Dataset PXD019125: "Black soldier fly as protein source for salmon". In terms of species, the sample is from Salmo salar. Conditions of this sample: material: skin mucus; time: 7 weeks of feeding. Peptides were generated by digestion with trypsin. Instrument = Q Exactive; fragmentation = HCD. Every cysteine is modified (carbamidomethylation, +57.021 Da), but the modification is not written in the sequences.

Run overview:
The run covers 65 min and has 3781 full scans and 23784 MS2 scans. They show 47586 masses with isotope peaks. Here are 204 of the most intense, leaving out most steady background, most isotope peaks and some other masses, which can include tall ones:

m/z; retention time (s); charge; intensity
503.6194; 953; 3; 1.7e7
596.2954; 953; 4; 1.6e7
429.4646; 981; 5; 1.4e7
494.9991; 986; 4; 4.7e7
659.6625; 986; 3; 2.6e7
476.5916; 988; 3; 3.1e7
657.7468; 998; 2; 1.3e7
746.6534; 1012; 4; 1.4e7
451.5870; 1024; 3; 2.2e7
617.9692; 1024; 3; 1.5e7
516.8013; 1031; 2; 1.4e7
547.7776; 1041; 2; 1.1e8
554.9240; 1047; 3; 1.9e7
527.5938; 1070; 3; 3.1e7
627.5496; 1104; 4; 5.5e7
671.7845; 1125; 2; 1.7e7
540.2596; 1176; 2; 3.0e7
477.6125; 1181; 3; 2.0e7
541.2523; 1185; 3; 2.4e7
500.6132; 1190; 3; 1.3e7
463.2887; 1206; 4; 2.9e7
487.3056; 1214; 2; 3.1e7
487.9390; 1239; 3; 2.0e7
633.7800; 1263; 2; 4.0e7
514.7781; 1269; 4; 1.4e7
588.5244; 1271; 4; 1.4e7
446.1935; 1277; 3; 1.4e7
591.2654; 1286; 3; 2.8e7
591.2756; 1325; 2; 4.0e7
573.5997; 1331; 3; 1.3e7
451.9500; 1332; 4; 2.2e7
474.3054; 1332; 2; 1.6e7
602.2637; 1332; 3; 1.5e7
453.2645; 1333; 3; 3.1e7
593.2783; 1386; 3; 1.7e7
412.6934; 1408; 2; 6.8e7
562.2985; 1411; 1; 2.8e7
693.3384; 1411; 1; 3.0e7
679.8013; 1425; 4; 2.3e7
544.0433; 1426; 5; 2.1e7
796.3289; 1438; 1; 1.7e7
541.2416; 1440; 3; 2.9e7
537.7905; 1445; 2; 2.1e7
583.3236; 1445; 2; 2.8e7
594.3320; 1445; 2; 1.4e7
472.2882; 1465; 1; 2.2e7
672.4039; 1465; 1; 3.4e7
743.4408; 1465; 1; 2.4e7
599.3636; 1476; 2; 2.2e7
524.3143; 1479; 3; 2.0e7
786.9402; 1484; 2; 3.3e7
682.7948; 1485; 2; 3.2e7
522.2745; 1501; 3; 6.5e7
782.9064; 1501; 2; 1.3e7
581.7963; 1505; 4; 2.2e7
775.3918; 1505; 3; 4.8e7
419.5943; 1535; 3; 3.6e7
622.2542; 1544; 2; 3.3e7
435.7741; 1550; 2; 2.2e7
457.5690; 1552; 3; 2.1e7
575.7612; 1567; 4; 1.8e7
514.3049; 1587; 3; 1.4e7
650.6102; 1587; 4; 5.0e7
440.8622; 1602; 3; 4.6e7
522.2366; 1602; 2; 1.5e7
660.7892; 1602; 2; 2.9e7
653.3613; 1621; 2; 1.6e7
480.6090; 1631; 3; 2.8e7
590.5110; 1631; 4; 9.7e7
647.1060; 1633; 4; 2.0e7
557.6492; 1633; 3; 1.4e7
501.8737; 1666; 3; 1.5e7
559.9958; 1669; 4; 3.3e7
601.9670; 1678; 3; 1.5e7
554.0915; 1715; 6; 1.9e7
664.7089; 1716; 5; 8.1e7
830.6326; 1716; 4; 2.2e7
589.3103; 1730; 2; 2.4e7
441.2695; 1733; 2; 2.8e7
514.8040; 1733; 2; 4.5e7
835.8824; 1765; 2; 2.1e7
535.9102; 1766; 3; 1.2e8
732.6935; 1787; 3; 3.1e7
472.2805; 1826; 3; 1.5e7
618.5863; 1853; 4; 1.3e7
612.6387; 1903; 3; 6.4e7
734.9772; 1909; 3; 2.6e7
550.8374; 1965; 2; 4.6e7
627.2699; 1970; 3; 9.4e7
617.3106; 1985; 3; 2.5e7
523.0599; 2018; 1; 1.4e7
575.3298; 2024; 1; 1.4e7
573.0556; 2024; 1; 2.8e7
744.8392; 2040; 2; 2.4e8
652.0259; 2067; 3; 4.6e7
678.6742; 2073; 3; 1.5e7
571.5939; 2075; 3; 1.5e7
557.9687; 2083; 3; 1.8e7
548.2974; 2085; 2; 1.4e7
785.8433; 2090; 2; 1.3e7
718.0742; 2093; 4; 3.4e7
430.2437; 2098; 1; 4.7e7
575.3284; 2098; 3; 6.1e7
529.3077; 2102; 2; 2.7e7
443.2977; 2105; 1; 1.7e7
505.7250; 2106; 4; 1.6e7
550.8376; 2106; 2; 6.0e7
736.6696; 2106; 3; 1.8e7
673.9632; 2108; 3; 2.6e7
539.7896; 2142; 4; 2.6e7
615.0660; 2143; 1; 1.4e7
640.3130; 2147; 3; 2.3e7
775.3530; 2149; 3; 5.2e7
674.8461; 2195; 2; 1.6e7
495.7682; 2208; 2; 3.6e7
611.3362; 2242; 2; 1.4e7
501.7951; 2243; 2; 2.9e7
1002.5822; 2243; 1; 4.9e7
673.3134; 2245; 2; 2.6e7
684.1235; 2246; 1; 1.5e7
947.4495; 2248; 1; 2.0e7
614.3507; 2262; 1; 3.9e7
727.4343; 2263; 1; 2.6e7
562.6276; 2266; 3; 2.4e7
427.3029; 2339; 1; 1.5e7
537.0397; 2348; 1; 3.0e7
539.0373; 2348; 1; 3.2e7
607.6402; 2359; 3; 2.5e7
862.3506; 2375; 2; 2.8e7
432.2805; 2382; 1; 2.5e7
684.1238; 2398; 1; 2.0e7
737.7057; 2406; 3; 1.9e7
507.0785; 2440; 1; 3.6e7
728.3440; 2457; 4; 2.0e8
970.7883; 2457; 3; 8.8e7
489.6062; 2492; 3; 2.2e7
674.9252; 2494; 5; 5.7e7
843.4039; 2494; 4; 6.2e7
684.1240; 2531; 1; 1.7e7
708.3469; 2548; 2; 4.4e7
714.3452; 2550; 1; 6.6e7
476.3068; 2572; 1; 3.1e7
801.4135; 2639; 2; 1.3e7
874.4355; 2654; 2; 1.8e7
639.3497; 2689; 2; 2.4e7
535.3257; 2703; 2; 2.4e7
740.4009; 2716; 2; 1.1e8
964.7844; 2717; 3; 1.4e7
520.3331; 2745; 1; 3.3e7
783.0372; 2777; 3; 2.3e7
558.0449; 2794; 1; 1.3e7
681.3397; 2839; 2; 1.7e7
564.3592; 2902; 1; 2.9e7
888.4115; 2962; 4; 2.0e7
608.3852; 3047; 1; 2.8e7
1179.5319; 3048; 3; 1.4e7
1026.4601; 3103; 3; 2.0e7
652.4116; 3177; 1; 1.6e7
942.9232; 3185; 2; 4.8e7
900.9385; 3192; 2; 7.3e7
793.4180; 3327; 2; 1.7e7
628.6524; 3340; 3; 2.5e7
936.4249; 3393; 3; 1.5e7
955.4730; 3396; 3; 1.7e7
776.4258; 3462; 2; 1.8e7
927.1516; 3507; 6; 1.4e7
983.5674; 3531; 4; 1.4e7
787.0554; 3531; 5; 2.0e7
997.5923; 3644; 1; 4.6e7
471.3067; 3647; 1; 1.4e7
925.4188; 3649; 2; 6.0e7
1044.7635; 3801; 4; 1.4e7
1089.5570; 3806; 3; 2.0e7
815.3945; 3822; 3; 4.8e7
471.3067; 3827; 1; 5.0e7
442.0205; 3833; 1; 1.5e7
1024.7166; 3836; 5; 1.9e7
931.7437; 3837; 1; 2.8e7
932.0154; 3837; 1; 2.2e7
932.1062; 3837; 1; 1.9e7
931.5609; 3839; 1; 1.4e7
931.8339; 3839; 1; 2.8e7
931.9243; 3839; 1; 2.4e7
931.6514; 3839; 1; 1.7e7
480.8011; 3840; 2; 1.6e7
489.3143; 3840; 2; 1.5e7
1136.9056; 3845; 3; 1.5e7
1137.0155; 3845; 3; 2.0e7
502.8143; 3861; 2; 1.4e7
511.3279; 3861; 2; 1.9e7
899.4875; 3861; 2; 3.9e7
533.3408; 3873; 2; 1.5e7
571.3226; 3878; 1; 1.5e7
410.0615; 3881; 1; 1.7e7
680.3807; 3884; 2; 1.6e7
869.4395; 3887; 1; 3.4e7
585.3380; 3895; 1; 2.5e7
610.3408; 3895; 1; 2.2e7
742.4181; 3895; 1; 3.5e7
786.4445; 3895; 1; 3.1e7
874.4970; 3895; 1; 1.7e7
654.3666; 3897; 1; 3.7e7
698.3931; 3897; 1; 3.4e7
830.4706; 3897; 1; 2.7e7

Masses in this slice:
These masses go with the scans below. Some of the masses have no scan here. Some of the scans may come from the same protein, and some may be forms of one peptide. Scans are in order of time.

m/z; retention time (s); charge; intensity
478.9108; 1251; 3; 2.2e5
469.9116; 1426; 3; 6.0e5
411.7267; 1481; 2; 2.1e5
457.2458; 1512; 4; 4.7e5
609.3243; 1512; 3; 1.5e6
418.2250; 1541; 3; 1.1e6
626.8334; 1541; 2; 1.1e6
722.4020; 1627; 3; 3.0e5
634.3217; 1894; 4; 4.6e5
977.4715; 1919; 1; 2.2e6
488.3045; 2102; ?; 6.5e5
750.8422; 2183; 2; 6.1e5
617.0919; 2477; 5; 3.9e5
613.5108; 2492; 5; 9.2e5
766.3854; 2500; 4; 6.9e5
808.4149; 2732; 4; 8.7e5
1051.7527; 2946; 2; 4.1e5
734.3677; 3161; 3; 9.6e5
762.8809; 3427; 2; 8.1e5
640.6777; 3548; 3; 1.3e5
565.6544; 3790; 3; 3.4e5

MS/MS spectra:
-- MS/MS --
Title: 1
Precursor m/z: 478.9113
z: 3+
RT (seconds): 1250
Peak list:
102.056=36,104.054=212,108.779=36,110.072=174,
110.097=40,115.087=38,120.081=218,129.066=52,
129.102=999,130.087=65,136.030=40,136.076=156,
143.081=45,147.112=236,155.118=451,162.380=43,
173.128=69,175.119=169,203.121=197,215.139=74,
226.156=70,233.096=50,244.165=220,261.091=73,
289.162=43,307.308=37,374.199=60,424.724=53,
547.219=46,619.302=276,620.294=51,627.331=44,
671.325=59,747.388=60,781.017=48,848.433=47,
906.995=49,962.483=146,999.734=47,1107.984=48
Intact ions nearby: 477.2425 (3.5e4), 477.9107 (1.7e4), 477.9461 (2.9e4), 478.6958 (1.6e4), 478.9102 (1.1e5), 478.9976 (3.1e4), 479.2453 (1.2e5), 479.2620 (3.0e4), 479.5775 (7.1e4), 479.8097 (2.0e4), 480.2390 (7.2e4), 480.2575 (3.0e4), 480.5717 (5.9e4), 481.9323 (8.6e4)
Best hit: VMEINTKGCLNR - near certain
From: Sperm acrosome membrane-associated protein 4 (LOC106588217, A0ABM3E376)
What each peak is:
* 102.056 = immonium E
* 104.054 = immonium M
* 175.119 = y1
* 203.121 = a2
* 289.162 = y2
* 374.199 = y6++
* 424.724 = y7++
* 619.302 = y5
* 747.388 = y6
* 848.433 = y7
* 962.483 = y8

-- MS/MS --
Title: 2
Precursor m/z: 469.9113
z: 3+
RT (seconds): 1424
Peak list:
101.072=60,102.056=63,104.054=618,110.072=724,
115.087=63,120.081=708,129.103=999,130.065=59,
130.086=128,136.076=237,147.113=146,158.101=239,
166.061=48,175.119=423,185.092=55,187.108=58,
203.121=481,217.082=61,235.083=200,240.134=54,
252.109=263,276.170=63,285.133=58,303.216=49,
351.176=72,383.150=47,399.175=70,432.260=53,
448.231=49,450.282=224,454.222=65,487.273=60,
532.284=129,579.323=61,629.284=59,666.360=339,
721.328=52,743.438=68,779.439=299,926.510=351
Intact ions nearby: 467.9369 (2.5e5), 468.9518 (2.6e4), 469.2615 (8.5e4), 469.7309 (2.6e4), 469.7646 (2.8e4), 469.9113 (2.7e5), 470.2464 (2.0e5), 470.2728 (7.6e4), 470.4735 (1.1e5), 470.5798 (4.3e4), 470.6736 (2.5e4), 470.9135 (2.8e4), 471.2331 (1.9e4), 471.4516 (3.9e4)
Best hit: MVNHFISEFKR - near certain
From: Heat shock cognate 70 kDa protein (HSP70, B5X3U6)
What each peak is:
* 102.056 = immonium E
* 104.054 = immonium M
* 110.072 = immonium H
* 120.081 = immonium F
* 175.119 = y1
* 203.121 = a2
* 217.082 = internal SE
* 252.109 = internal NH
* 276.170 = internal FK
* 285.133 = internal HF
* 303.216 = y2
* 351.176 = internal VNH
* 399.175 = internal NHF
* 450.282 = y3
* 532.284 = y8++
* 579.323 = y4
* 629.284 = b5
* 666.360 = y5
* 779.439 = y6
* 926.510 = y7

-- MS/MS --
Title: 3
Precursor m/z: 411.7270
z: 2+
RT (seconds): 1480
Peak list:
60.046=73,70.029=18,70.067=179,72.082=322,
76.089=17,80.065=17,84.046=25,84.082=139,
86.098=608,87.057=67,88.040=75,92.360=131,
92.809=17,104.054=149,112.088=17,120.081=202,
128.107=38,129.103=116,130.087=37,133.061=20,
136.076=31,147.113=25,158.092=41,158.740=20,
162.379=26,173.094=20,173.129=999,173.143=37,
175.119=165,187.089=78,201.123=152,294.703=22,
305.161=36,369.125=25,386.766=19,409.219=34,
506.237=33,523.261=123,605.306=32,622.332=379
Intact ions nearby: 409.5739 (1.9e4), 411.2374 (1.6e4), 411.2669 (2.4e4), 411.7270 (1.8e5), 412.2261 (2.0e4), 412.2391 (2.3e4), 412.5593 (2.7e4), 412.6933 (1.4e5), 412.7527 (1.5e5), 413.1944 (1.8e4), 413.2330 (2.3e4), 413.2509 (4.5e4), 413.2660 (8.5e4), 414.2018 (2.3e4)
Best hit: SIVNSFR - likely
From: Cell wall protein DAN4 isoform X2 (LOC123732923, A0ABM3EAV5), if the peptide is right
What each peak is:
* 72.082 = immonium V
* 86.098 = immonium L/I
* 87.057 = immonium N
* 112.088 = immonium R-NH3
* 120.081 = immonium F
* 158.092 = y1-NH3
* 173.129 = a2
* 175.119 = y1
* 201.123 = b2
* 305.161 = y2-NH3
* 409.219 = y3
* 506.237 = y4-NH3
* 523.261 = y4
* 605.306 = y5-NH3
* 622.332 = y5

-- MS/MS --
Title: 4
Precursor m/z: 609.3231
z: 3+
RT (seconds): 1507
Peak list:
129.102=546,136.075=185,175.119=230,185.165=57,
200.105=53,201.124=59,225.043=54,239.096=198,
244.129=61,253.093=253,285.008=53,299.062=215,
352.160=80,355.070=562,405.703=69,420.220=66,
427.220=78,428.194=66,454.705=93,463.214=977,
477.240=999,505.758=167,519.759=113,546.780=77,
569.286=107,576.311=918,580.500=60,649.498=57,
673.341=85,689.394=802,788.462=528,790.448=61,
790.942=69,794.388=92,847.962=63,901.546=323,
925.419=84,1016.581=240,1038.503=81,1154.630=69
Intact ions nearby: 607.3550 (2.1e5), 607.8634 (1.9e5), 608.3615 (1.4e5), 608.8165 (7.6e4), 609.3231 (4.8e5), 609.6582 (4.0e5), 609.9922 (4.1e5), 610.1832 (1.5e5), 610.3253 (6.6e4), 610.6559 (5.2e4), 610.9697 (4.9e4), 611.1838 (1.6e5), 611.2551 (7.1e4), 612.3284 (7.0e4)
Best hit: MDKAQVHDIVLVGGSTR - near certain
From: Heat shock cognate 70 kDa protein (HSP70, B5X3U6)
What each peak is:
* 175.119 = y1
* 200.105 = internal AQ
* 244.129 = internal DK
* 253.093 = internal HD
* 352.160 = internal VHD
* 405.703 = b7++
* 420.220 = y4
* 428.194 = b4-H2O
* 454.705 = b8-NH3++
* 463.214 = b8++
* 477.240 = y5
* 519.759 = b9++
* 569.286 = b10++
* 576.311 = y6
* 689.394 = y7
* 788.462 = y8
* 790.448 = y15++
* 847.962 = y16++
* 901.546 = y9
* 925.419 = b8
* 1016.581 = y10
* 1038.503 = b9

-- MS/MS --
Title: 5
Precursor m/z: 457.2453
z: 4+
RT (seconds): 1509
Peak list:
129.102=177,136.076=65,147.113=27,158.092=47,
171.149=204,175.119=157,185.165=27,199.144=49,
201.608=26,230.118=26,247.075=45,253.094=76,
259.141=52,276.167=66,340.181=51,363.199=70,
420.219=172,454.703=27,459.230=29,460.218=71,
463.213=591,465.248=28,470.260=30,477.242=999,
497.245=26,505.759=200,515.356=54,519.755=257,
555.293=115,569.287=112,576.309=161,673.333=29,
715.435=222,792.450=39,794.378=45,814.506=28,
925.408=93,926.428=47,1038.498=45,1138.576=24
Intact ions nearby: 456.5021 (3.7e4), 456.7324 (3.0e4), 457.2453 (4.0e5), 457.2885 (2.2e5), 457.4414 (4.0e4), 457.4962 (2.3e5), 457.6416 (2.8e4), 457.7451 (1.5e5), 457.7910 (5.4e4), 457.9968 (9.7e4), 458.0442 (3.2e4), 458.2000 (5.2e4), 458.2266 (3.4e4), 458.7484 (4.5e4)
Same neutral mass as scan 4, in a different charge state and at about the same time. Recurring here: that scan's b8++, b9, b9++, b10++, y1, y4, y5 and y6.
Best hit: MDKAQVHDIVLVGGSTR - near certain
From: Heat shock cognate 70 kDa protein (HSP70, B5X3U6)
What each peak is:
* 158.092 = y1-NH3
* 175.119 = y1
* 201.608 = y4-H2O++
* 230.118 = y5-H2O++
* 247.075 = b2
* 253.094 = internal HD
* 259.141 = y2-NH3
* 276.167 = y2
* 363.199 = y3
* 420.219 = y4
* 454.703 = b8-NH3++
* 459.230 = y5-H2O
* 460.218 = y5-NH3
* 463.213 = b8++
* 465.248 = internal VHDI
* 477.242 = y5
* 519.755 = b9++
* 569.287 = b10++
* 576.309 = y6
* 673.333 = b6
* 1038.498 = b9

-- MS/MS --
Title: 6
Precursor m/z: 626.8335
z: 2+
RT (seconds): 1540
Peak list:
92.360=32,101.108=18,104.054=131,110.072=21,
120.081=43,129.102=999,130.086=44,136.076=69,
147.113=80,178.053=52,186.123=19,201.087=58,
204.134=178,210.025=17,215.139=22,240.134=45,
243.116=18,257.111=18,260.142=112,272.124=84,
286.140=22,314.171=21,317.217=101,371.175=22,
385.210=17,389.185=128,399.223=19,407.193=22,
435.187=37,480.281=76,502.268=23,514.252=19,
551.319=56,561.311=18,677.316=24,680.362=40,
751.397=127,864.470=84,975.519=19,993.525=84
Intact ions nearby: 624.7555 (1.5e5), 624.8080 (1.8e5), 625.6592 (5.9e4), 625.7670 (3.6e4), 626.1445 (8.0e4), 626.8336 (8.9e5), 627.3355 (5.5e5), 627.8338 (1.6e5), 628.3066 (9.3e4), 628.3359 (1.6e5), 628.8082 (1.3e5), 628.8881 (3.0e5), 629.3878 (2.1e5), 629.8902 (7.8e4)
Best hit: MKEIAEAYLGK - near certain
From: Heat shock cognate 70 kDa protein (HSP70, B5X3U6)
What each peak is:
* 101.108 = immonium K
* 104.054 = immonium M
* 129.102 = y1-H2O
* 130.086 = y1-NH3
* 136.076 = immonium Y
* 147.113 = y1
* 186.123 = y2-H2O
* 201.087 = internal AE
* 204.134 = y2
* 243.116 = b2-NH3
* 260.142 = b2
* 272.124 = internal AEA
* 314.171 = internal EIA
* 317.217 = y3
* 371.175 = b3-H2O
* 385.210 = internal IAEA
* 389.185 = b3
* 435.187 = internal AEAY
* 480.281 = y4
* 502.268 = b4
* 551.319 = y5
* 561.311 = y10++
* 680.362 = y6
* 751.397 = y7
* 975.519 = y9-H2O
* 993.525 = y9

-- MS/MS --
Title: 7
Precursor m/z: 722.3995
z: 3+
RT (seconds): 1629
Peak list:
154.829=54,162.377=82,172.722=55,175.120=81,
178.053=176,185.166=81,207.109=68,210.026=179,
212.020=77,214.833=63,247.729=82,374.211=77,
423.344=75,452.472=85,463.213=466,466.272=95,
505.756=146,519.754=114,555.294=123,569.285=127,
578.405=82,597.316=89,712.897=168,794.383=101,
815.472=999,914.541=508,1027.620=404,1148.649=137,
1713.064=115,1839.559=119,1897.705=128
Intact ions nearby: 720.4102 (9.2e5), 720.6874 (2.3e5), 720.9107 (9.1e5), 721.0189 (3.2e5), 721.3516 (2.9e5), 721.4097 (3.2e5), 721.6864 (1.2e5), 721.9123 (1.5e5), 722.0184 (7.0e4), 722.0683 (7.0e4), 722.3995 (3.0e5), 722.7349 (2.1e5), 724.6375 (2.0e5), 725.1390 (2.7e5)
Best hit: MDKAQVHDIVLVGGSTRIPK isolated at M+1 - very likely
From: Heat shock cognate 70 kDa protein (HSP70, B5X3U6)
What each peak is:
* 463.213 = b8++
* 519.754 = b9++
* 569.285 = b10++
* 815.472 = y8
* 914.541 = y9
* 1027.620 = y10

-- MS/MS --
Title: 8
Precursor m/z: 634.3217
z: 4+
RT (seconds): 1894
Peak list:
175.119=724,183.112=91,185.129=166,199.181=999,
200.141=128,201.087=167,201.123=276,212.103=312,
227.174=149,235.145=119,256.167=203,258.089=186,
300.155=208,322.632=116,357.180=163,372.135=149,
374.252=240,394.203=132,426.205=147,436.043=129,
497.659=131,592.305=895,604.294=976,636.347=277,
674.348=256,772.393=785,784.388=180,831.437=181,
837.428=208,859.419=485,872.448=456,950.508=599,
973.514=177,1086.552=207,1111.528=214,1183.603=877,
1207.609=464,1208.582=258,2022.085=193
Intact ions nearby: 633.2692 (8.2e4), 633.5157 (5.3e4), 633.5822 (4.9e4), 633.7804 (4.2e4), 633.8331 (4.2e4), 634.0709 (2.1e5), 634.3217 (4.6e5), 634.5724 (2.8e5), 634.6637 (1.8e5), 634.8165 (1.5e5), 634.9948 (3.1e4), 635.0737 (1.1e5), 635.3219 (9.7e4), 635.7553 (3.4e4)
Best hit: LIGDAAKNQVAMNPCNTVFDAKR isolated at M+1 - very likely
From: a variant or close relative of Heat shock cognate 70 kDa protein (HSP70, B5X3U6)
What each peak is:
* 175.119 = y1
* 199.181 = a2
* 227.174 = b2
* 357.180 = internal IGDA
* 372.135 = internal NPC
* 374.252 = y3
* 604.294 = y10++
* 636.347 = y5
* 950.508 = y8
* 1207.609 = y10

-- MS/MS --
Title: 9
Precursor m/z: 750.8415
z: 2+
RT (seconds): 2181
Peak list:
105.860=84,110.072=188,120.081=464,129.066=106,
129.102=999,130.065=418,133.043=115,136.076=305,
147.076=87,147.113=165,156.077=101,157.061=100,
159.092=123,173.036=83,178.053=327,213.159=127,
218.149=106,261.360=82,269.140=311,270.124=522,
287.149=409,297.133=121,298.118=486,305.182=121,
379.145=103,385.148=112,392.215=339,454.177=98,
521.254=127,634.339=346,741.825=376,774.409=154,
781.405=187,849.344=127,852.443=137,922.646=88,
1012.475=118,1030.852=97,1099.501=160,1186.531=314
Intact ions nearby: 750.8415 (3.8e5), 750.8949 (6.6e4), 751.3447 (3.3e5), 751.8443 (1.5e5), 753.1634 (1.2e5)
Best hit: QWSSCAFLESSAK - near certain
From: small monomeric GTPase (LOC106576640, A0ABM3F4Y8)
What each peak is:
* 120.081 = immonium F
* 129.102 = y1-H2O
* 133.043 = immonium C(cam)
* 147.113 = y1
* 159.092 = immonium W
* 218.149 = y2
* 287.149 = a2
* 297.133 = b2-H2O
* 298.118 = b2-NH3
* 305.182 = y3
* 379.145 = internal CAF
* 385.148 = b3-NH3
* 392.215 = y4
* 521.254 = y5
* 634.339 = y6
* 781.405 = y7
* 849.344 = b7-H2O
* 852.443 = y8
* 1012.475 = y9
* 1099.501 = y10
* 1186.531 = y11

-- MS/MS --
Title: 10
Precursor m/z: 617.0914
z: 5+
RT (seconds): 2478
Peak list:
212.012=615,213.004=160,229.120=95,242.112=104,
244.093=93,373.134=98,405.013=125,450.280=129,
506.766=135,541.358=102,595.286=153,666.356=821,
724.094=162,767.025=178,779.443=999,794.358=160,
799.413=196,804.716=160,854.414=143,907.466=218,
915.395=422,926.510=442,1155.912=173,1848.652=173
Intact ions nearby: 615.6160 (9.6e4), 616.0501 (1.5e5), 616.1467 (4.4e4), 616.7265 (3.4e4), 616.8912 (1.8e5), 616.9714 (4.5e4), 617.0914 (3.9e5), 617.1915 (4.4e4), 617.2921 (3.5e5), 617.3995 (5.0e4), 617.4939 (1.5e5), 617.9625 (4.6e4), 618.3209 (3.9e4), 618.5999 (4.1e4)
Best hit: STAGDTHLGGEDFDNRMVNHFISEFKR isolated at M+1 - toss-up
From: Heat shock cognate 70 kDa protein (HSP70, B5X3U6), if the peptide is right
What each peak is:
* 242.112 = b3-H2O
* 244.093 = internal AGD
* 450.280 = y3
* 666.356 = y5
* 779.443 = y6
* 926.510 = y7

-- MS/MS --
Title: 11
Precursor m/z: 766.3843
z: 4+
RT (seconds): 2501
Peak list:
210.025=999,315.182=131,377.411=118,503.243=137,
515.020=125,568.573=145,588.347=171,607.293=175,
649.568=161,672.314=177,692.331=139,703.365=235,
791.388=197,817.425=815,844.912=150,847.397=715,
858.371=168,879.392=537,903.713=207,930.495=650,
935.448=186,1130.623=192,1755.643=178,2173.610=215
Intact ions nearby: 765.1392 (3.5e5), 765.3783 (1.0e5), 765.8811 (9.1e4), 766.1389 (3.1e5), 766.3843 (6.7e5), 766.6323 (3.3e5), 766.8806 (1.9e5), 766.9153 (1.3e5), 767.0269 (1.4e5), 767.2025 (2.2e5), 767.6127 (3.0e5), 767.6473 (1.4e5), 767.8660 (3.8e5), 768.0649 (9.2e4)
Best hit: KFDDSVVQADMKHWPFTVINDSTRPK isolated at M+1 - very likely
From: Heat shock cognate 70 kDa protein (HSP70, B5X3U6)
What each peak is:
* 588.347 = y5
* 692.331 = b6
* 703.365 = y6
* 791.388 = b7
* 817.425 = y7
* 930.495 = y8
* 1130.623 = y10

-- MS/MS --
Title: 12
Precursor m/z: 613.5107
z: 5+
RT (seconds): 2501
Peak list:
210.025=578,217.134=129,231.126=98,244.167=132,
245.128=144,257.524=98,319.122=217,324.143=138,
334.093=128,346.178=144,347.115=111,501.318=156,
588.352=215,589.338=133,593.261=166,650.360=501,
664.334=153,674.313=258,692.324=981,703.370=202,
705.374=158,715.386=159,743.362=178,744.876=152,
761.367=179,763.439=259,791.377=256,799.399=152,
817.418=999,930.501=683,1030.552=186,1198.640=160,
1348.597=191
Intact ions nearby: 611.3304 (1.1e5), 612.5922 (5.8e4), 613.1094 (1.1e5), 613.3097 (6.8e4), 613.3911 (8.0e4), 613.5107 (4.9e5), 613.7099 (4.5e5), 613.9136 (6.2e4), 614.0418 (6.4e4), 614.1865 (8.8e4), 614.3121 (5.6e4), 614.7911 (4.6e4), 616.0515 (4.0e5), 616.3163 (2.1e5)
Best hit: KFDDSVVQADMKHWPFTVINDSTRPK isolated at M+2 - very likely
From: Heat shock cognate 70 kDa protein (HSP70, B5X3U6)
What each peak is:
* 217.134 = internal PF-CO
* 244.167 = y2
* 245.128 = internal PF
* 346.178 = internal PFT
* 501.318 = y4
* 588.352 = y5
* 593.261 = b5
* 664.334 = a6
* 674.313 = b6-H2O
* 692.324 = b6
* 703.370 = y6
* 799.399 = y7-H2O
* 817.418 = y7
* 930.501 = y8

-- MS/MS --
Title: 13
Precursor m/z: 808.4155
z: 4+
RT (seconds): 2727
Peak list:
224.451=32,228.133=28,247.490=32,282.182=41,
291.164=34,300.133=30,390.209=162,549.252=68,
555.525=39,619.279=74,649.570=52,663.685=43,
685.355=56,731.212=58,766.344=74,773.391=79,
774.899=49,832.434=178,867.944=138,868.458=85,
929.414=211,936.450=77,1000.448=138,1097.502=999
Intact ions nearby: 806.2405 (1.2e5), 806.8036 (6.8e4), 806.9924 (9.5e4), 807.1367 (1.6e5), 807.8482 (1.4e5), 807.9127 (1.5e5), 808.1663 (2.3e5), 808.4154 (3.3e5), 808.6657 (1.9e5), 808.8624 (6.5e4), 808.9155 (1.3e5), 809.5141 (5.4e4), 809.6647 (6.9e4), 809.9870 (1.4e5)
Best hit: MKEIAEAYLGKTVNNAVVTVPAYFNDSQR isolated at M+2 - toss-up; alternatively MKEIAEAYLGKTVNN(+0.98)AVVTVPAYFNDSQR isolated at M+1 - long shot; alternatively MKEIAEAYLGKTITNAVVTVPAYFNDSQR isolated at M+1 - long shot; alternatively MKEIAEAYLGKTVN(+0.98)NAVVTVPAYFNDSQR isolated at M+1 - long shot
From: a variant or close relative of Heat shock cognate 70 kDa protein (HSP70, B5X3U6), if the peptide is right
What each peak is (top candidate):
* 390.209 = y3
* 549.252 = y9++
* 619.279 = y5
* 766.344 = y6
* 773.391 = b7
* 774.899 = b14++
* 929.414 = y7
* 936.450 = b8
* 1000.448 = y8
* 1097.502 = y9

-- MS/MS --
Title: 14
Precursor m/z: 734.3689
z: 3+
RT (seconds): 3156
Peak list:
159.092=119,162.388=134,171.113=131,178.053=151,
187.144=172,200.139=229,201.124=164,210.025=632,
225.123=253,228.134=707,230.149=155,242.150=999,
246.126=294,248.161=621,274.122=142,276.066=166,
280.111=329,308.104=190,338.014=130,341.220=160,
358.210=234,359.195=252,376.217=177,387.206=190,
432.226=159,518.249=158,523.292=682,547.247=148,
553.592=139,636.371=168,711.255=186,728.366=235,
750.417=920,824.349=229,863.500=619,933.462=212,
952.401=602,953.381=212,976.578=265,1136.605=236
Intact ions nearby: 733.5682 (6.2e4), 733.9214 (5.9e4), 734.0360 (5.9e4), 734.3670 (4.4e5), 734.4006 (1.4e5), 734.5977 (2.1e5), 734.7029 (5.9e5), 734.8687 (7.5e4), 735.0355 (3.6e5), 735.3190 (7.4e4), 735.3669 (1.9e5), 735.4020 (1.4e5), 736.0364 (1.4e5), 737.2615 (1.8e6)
Best hit: LQCFKCDICILNLFQTK - near certain
From: Sperm acrosome membrane-associated protein 4 (LOC106588217, A0ABM3E376)
What each peak is:
* 200.139 = internal LN-CO
* 225.123 = b2-NH3
* 228.134 = internal LN
* 230.149 = y2-H2O
* 242.150 = b2
* 246.126 = internal IC-CO
* 248.161 = y2
* 274.122 = internal IC
* 276.066 = internal CD
* 280.111 = internal CF-CO
* 308.104 = internal CF
* 341.220 = internal ILN
* 358.210 = y3-H2O
* 359.195 = y3-NH3
* 376.217 = y3
* 387.206 = internal ICI
* 523.292 = y4
* 636.371 = y5
* 728.366 = precursor-H2O+++
* 750.417 = y6
* 863.500 = y7
* 952.401 = b7
* 976.578 = y8
* 1136.605 = y9

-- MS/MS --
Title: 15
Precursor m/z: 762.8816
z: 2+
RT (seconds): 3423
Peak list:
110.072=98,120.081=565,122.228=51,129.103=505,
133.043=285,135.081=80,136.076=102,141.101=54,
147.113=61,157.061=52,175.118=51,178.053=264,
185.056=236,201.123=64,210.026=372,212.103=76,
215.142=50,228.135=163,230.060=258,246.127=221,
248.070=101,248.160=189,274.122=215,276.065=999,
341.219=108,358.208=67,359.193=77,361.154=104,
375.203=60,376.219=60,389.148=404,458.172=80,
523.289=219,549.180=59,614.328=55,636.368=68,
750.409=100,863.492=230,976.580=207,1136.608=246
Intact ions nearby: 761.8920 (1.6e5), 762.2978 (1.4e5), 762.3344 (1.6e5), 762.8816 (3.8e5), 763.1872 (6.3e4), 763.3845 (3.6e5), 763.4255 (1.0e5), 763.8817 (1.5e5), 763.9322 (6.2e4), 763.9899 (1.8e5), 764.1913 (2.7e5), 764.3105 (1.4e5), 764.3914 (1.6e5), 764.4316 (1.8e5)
Compared with scan 14, this peptide measures about 676.34 Da lighter. The peaks in common include that scan's y2, y3, y4, y5, y6, y7, y8 and y9. Moved by the same mass: scan 14's b7 to 276.065 (b2 here).
Best hit: CDICILNLFQTK - near certain
From: Sperm acrosome membrane-associated protein 4 (LOC106588217, A0ABM3E376)
What each peak is:
* 120.081 = immonium F
* 129.103 = y1-H2O
* 133.043 = a1
* 147.113 = y1
* 228.135 = internal LN
* 246.127 = internal IC-CO
* 248.070 = a2
* 248.160 = y2
* 274.122 = internal IC
* 276.065 = b2
* 341.219 = internal ILN
* 358.208 = y3-H2O
* 359.193 = y3-NH3
* 361.154 = a3
* 375.203 = internal NLF
* 376.219 = y3
* 389.148 = b3
* 523.289 = y4
* 549.180 = b4
* 636.368 = y5
* 750.409 = y6
* 863.492 = y7
* 976.580 = y8
* 1136.608 = y9

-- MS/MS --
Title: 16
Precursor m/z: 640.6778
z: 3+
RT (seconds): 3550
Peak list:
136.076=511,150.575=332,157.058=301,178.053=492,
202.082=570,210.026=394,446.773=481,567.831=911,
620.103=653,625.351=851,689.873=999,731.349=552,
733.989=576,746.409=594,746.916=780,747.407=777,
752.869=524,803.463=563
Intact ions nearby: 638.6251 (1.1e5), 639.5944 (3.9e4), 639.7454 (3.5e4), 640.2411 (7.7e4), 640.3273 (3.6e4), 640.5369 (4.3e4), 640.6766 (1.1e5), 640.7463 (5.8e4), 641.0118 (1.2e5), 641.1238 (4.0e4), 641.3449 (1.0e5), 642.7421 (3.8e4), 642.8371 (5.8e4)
Best hit: NSNILEDLETLRLFSR - very likely
From: Coatomer subunit delta (LOC106612481, A0A1S3SXR5)
What each peak is:
* 202.082 = b2
* 446.773 = y7++
* 567.831 = y9++
* 625.351 = y10++
* 689.873 = y11++
* 746.409 = y12++
* 746.916 = y12++ 13C
* 747.407 = b13-H2O++

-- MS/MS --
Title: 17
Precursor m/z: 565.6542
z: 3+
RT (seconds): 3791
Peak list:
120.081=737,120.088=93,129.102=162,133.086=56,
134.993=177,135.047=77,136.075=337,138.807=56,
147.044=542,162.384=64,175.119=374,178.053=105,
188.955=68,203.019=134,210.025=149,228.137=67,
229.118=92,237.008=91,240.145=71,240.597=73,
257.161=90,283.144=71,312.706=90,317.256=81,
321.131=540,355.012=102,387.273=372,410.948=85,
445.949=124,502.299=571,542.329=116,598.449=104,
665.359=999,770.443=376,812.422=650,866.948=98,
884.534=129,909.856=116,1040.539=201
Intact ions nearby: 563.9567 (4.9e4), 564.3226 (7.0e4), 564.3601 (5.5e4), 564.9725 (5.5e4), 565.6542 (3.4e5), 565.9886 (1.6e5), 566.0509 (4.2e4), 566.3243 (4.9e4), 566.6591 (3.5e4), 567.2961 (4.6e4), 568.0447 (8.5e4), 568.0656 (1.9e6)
Best hit: SKINVLDIFYDLVR - near certain
From: a variant or close relative of small monomeric GTPase (LOC106576640, A0ABM3F4Y8)
What each peak is:
* 120.081 = immonium F
* 136.075 = immonium Y
* 175.119 = y1
* 229.118 = internal LD
* 257.161 = y2-NH3
* 387.273 = y3
* 502.299 = y4
* 542.329 = b5
* 665.359 = y5
* 770.443 = b7
* 812.422 = y6
* 1040.539 = y8

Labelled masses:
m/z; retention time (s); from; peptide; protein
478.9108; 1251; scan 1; VMEINTKGCLNR; Sperm acrosome membrane-associated protein 4 (A0ABM3E376)
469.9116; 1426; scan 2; MVNHFISEFKR; HSP70
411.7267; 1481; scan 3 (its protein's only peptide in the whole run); SIVNSFR (uncertain); Cell wall protein DAN4 isoform X2 (A0ABM3EAV5), if the peptide is right (rests on one peptide)
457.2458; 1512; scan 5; MDKAQVHDIVLVGGSTR; HSP70
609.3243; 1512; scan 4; MDKAQVHDIVLVGGSTR; HSP70
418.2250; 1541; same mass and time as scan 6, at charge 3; MKEIAEAYLGK; HSP70
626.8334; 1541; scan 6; MKEIAEAYLGK; HSP70
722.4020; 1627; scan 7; MDKAQVHDIVLVGGSTRIPK isolated at M+1; HSP70
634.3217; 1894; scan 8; LIGDAAKNQVAMNPCNTVFDAKR isolated at M+1; a variant or close relative of HSP70
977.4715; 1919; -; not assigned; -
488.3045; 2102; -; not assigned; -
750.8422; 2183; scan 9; QWSSCAFLESSAK; small monomeric GTPase (A0ABM3F4Y8)
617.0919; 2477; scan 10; STAGDTHLGGEDFDNRMVNHFISEFKR isolated at M+1 (uncertain); HSP70, if the peptide is right
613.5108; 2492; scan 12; KFDDSVVQADMKHWPFTVINDSTRPK isolated at M+2; HSP70
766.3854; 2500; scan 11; KFDDSVVQADMKHWPFTVINDSTRPK isolated at M+1; HSP70
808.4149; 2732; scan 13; MKEIAEAYLGKTVNNAVVTVPAYFNDSQR isolated at M+2 (only a guess); a variant or close relative of HSP70, if the peptide is right
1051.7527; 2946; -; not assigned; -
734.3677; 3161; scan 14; LQCFKCDICILNLFQTK; Sperm acrosome membrane-associated protein 4 (A0ABM3E376)
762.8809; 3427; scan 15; CDICILNLFQTK; Sperm acrosome membrane-associated protein 4 (A0ABM3E376)
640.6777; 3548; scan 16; NSNILEDLETLRLFSR; Coatomer subunit delta (A0A1S3SXR5)
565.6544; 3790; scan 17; SKINVLDIFYDLVR; a variant or close relative of small monomeric GTPase (A0ABM3F4Y8)

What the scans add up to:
- Scans 1, 14 and 15: 3 peptides of Sperm acrosome membrane-associated protein 4 (LOC106588217, A0ABM3E376). These scans cover residues 21-37 and 56-67 of its 125 residues.
- Scans 2, 4, 5, 6, 7, 8, 11 and 12: 6 peptides of Heat shock cognate 70 kDa protein (HSP70, B5X3U6) or of its close relatives. Scans 10 and 13 may belong here too.
- Scans 9 and 17: 2 peptides of small monomeric GTPase (LOC106576640, A0ABM3F4Y8) or of its close relatives.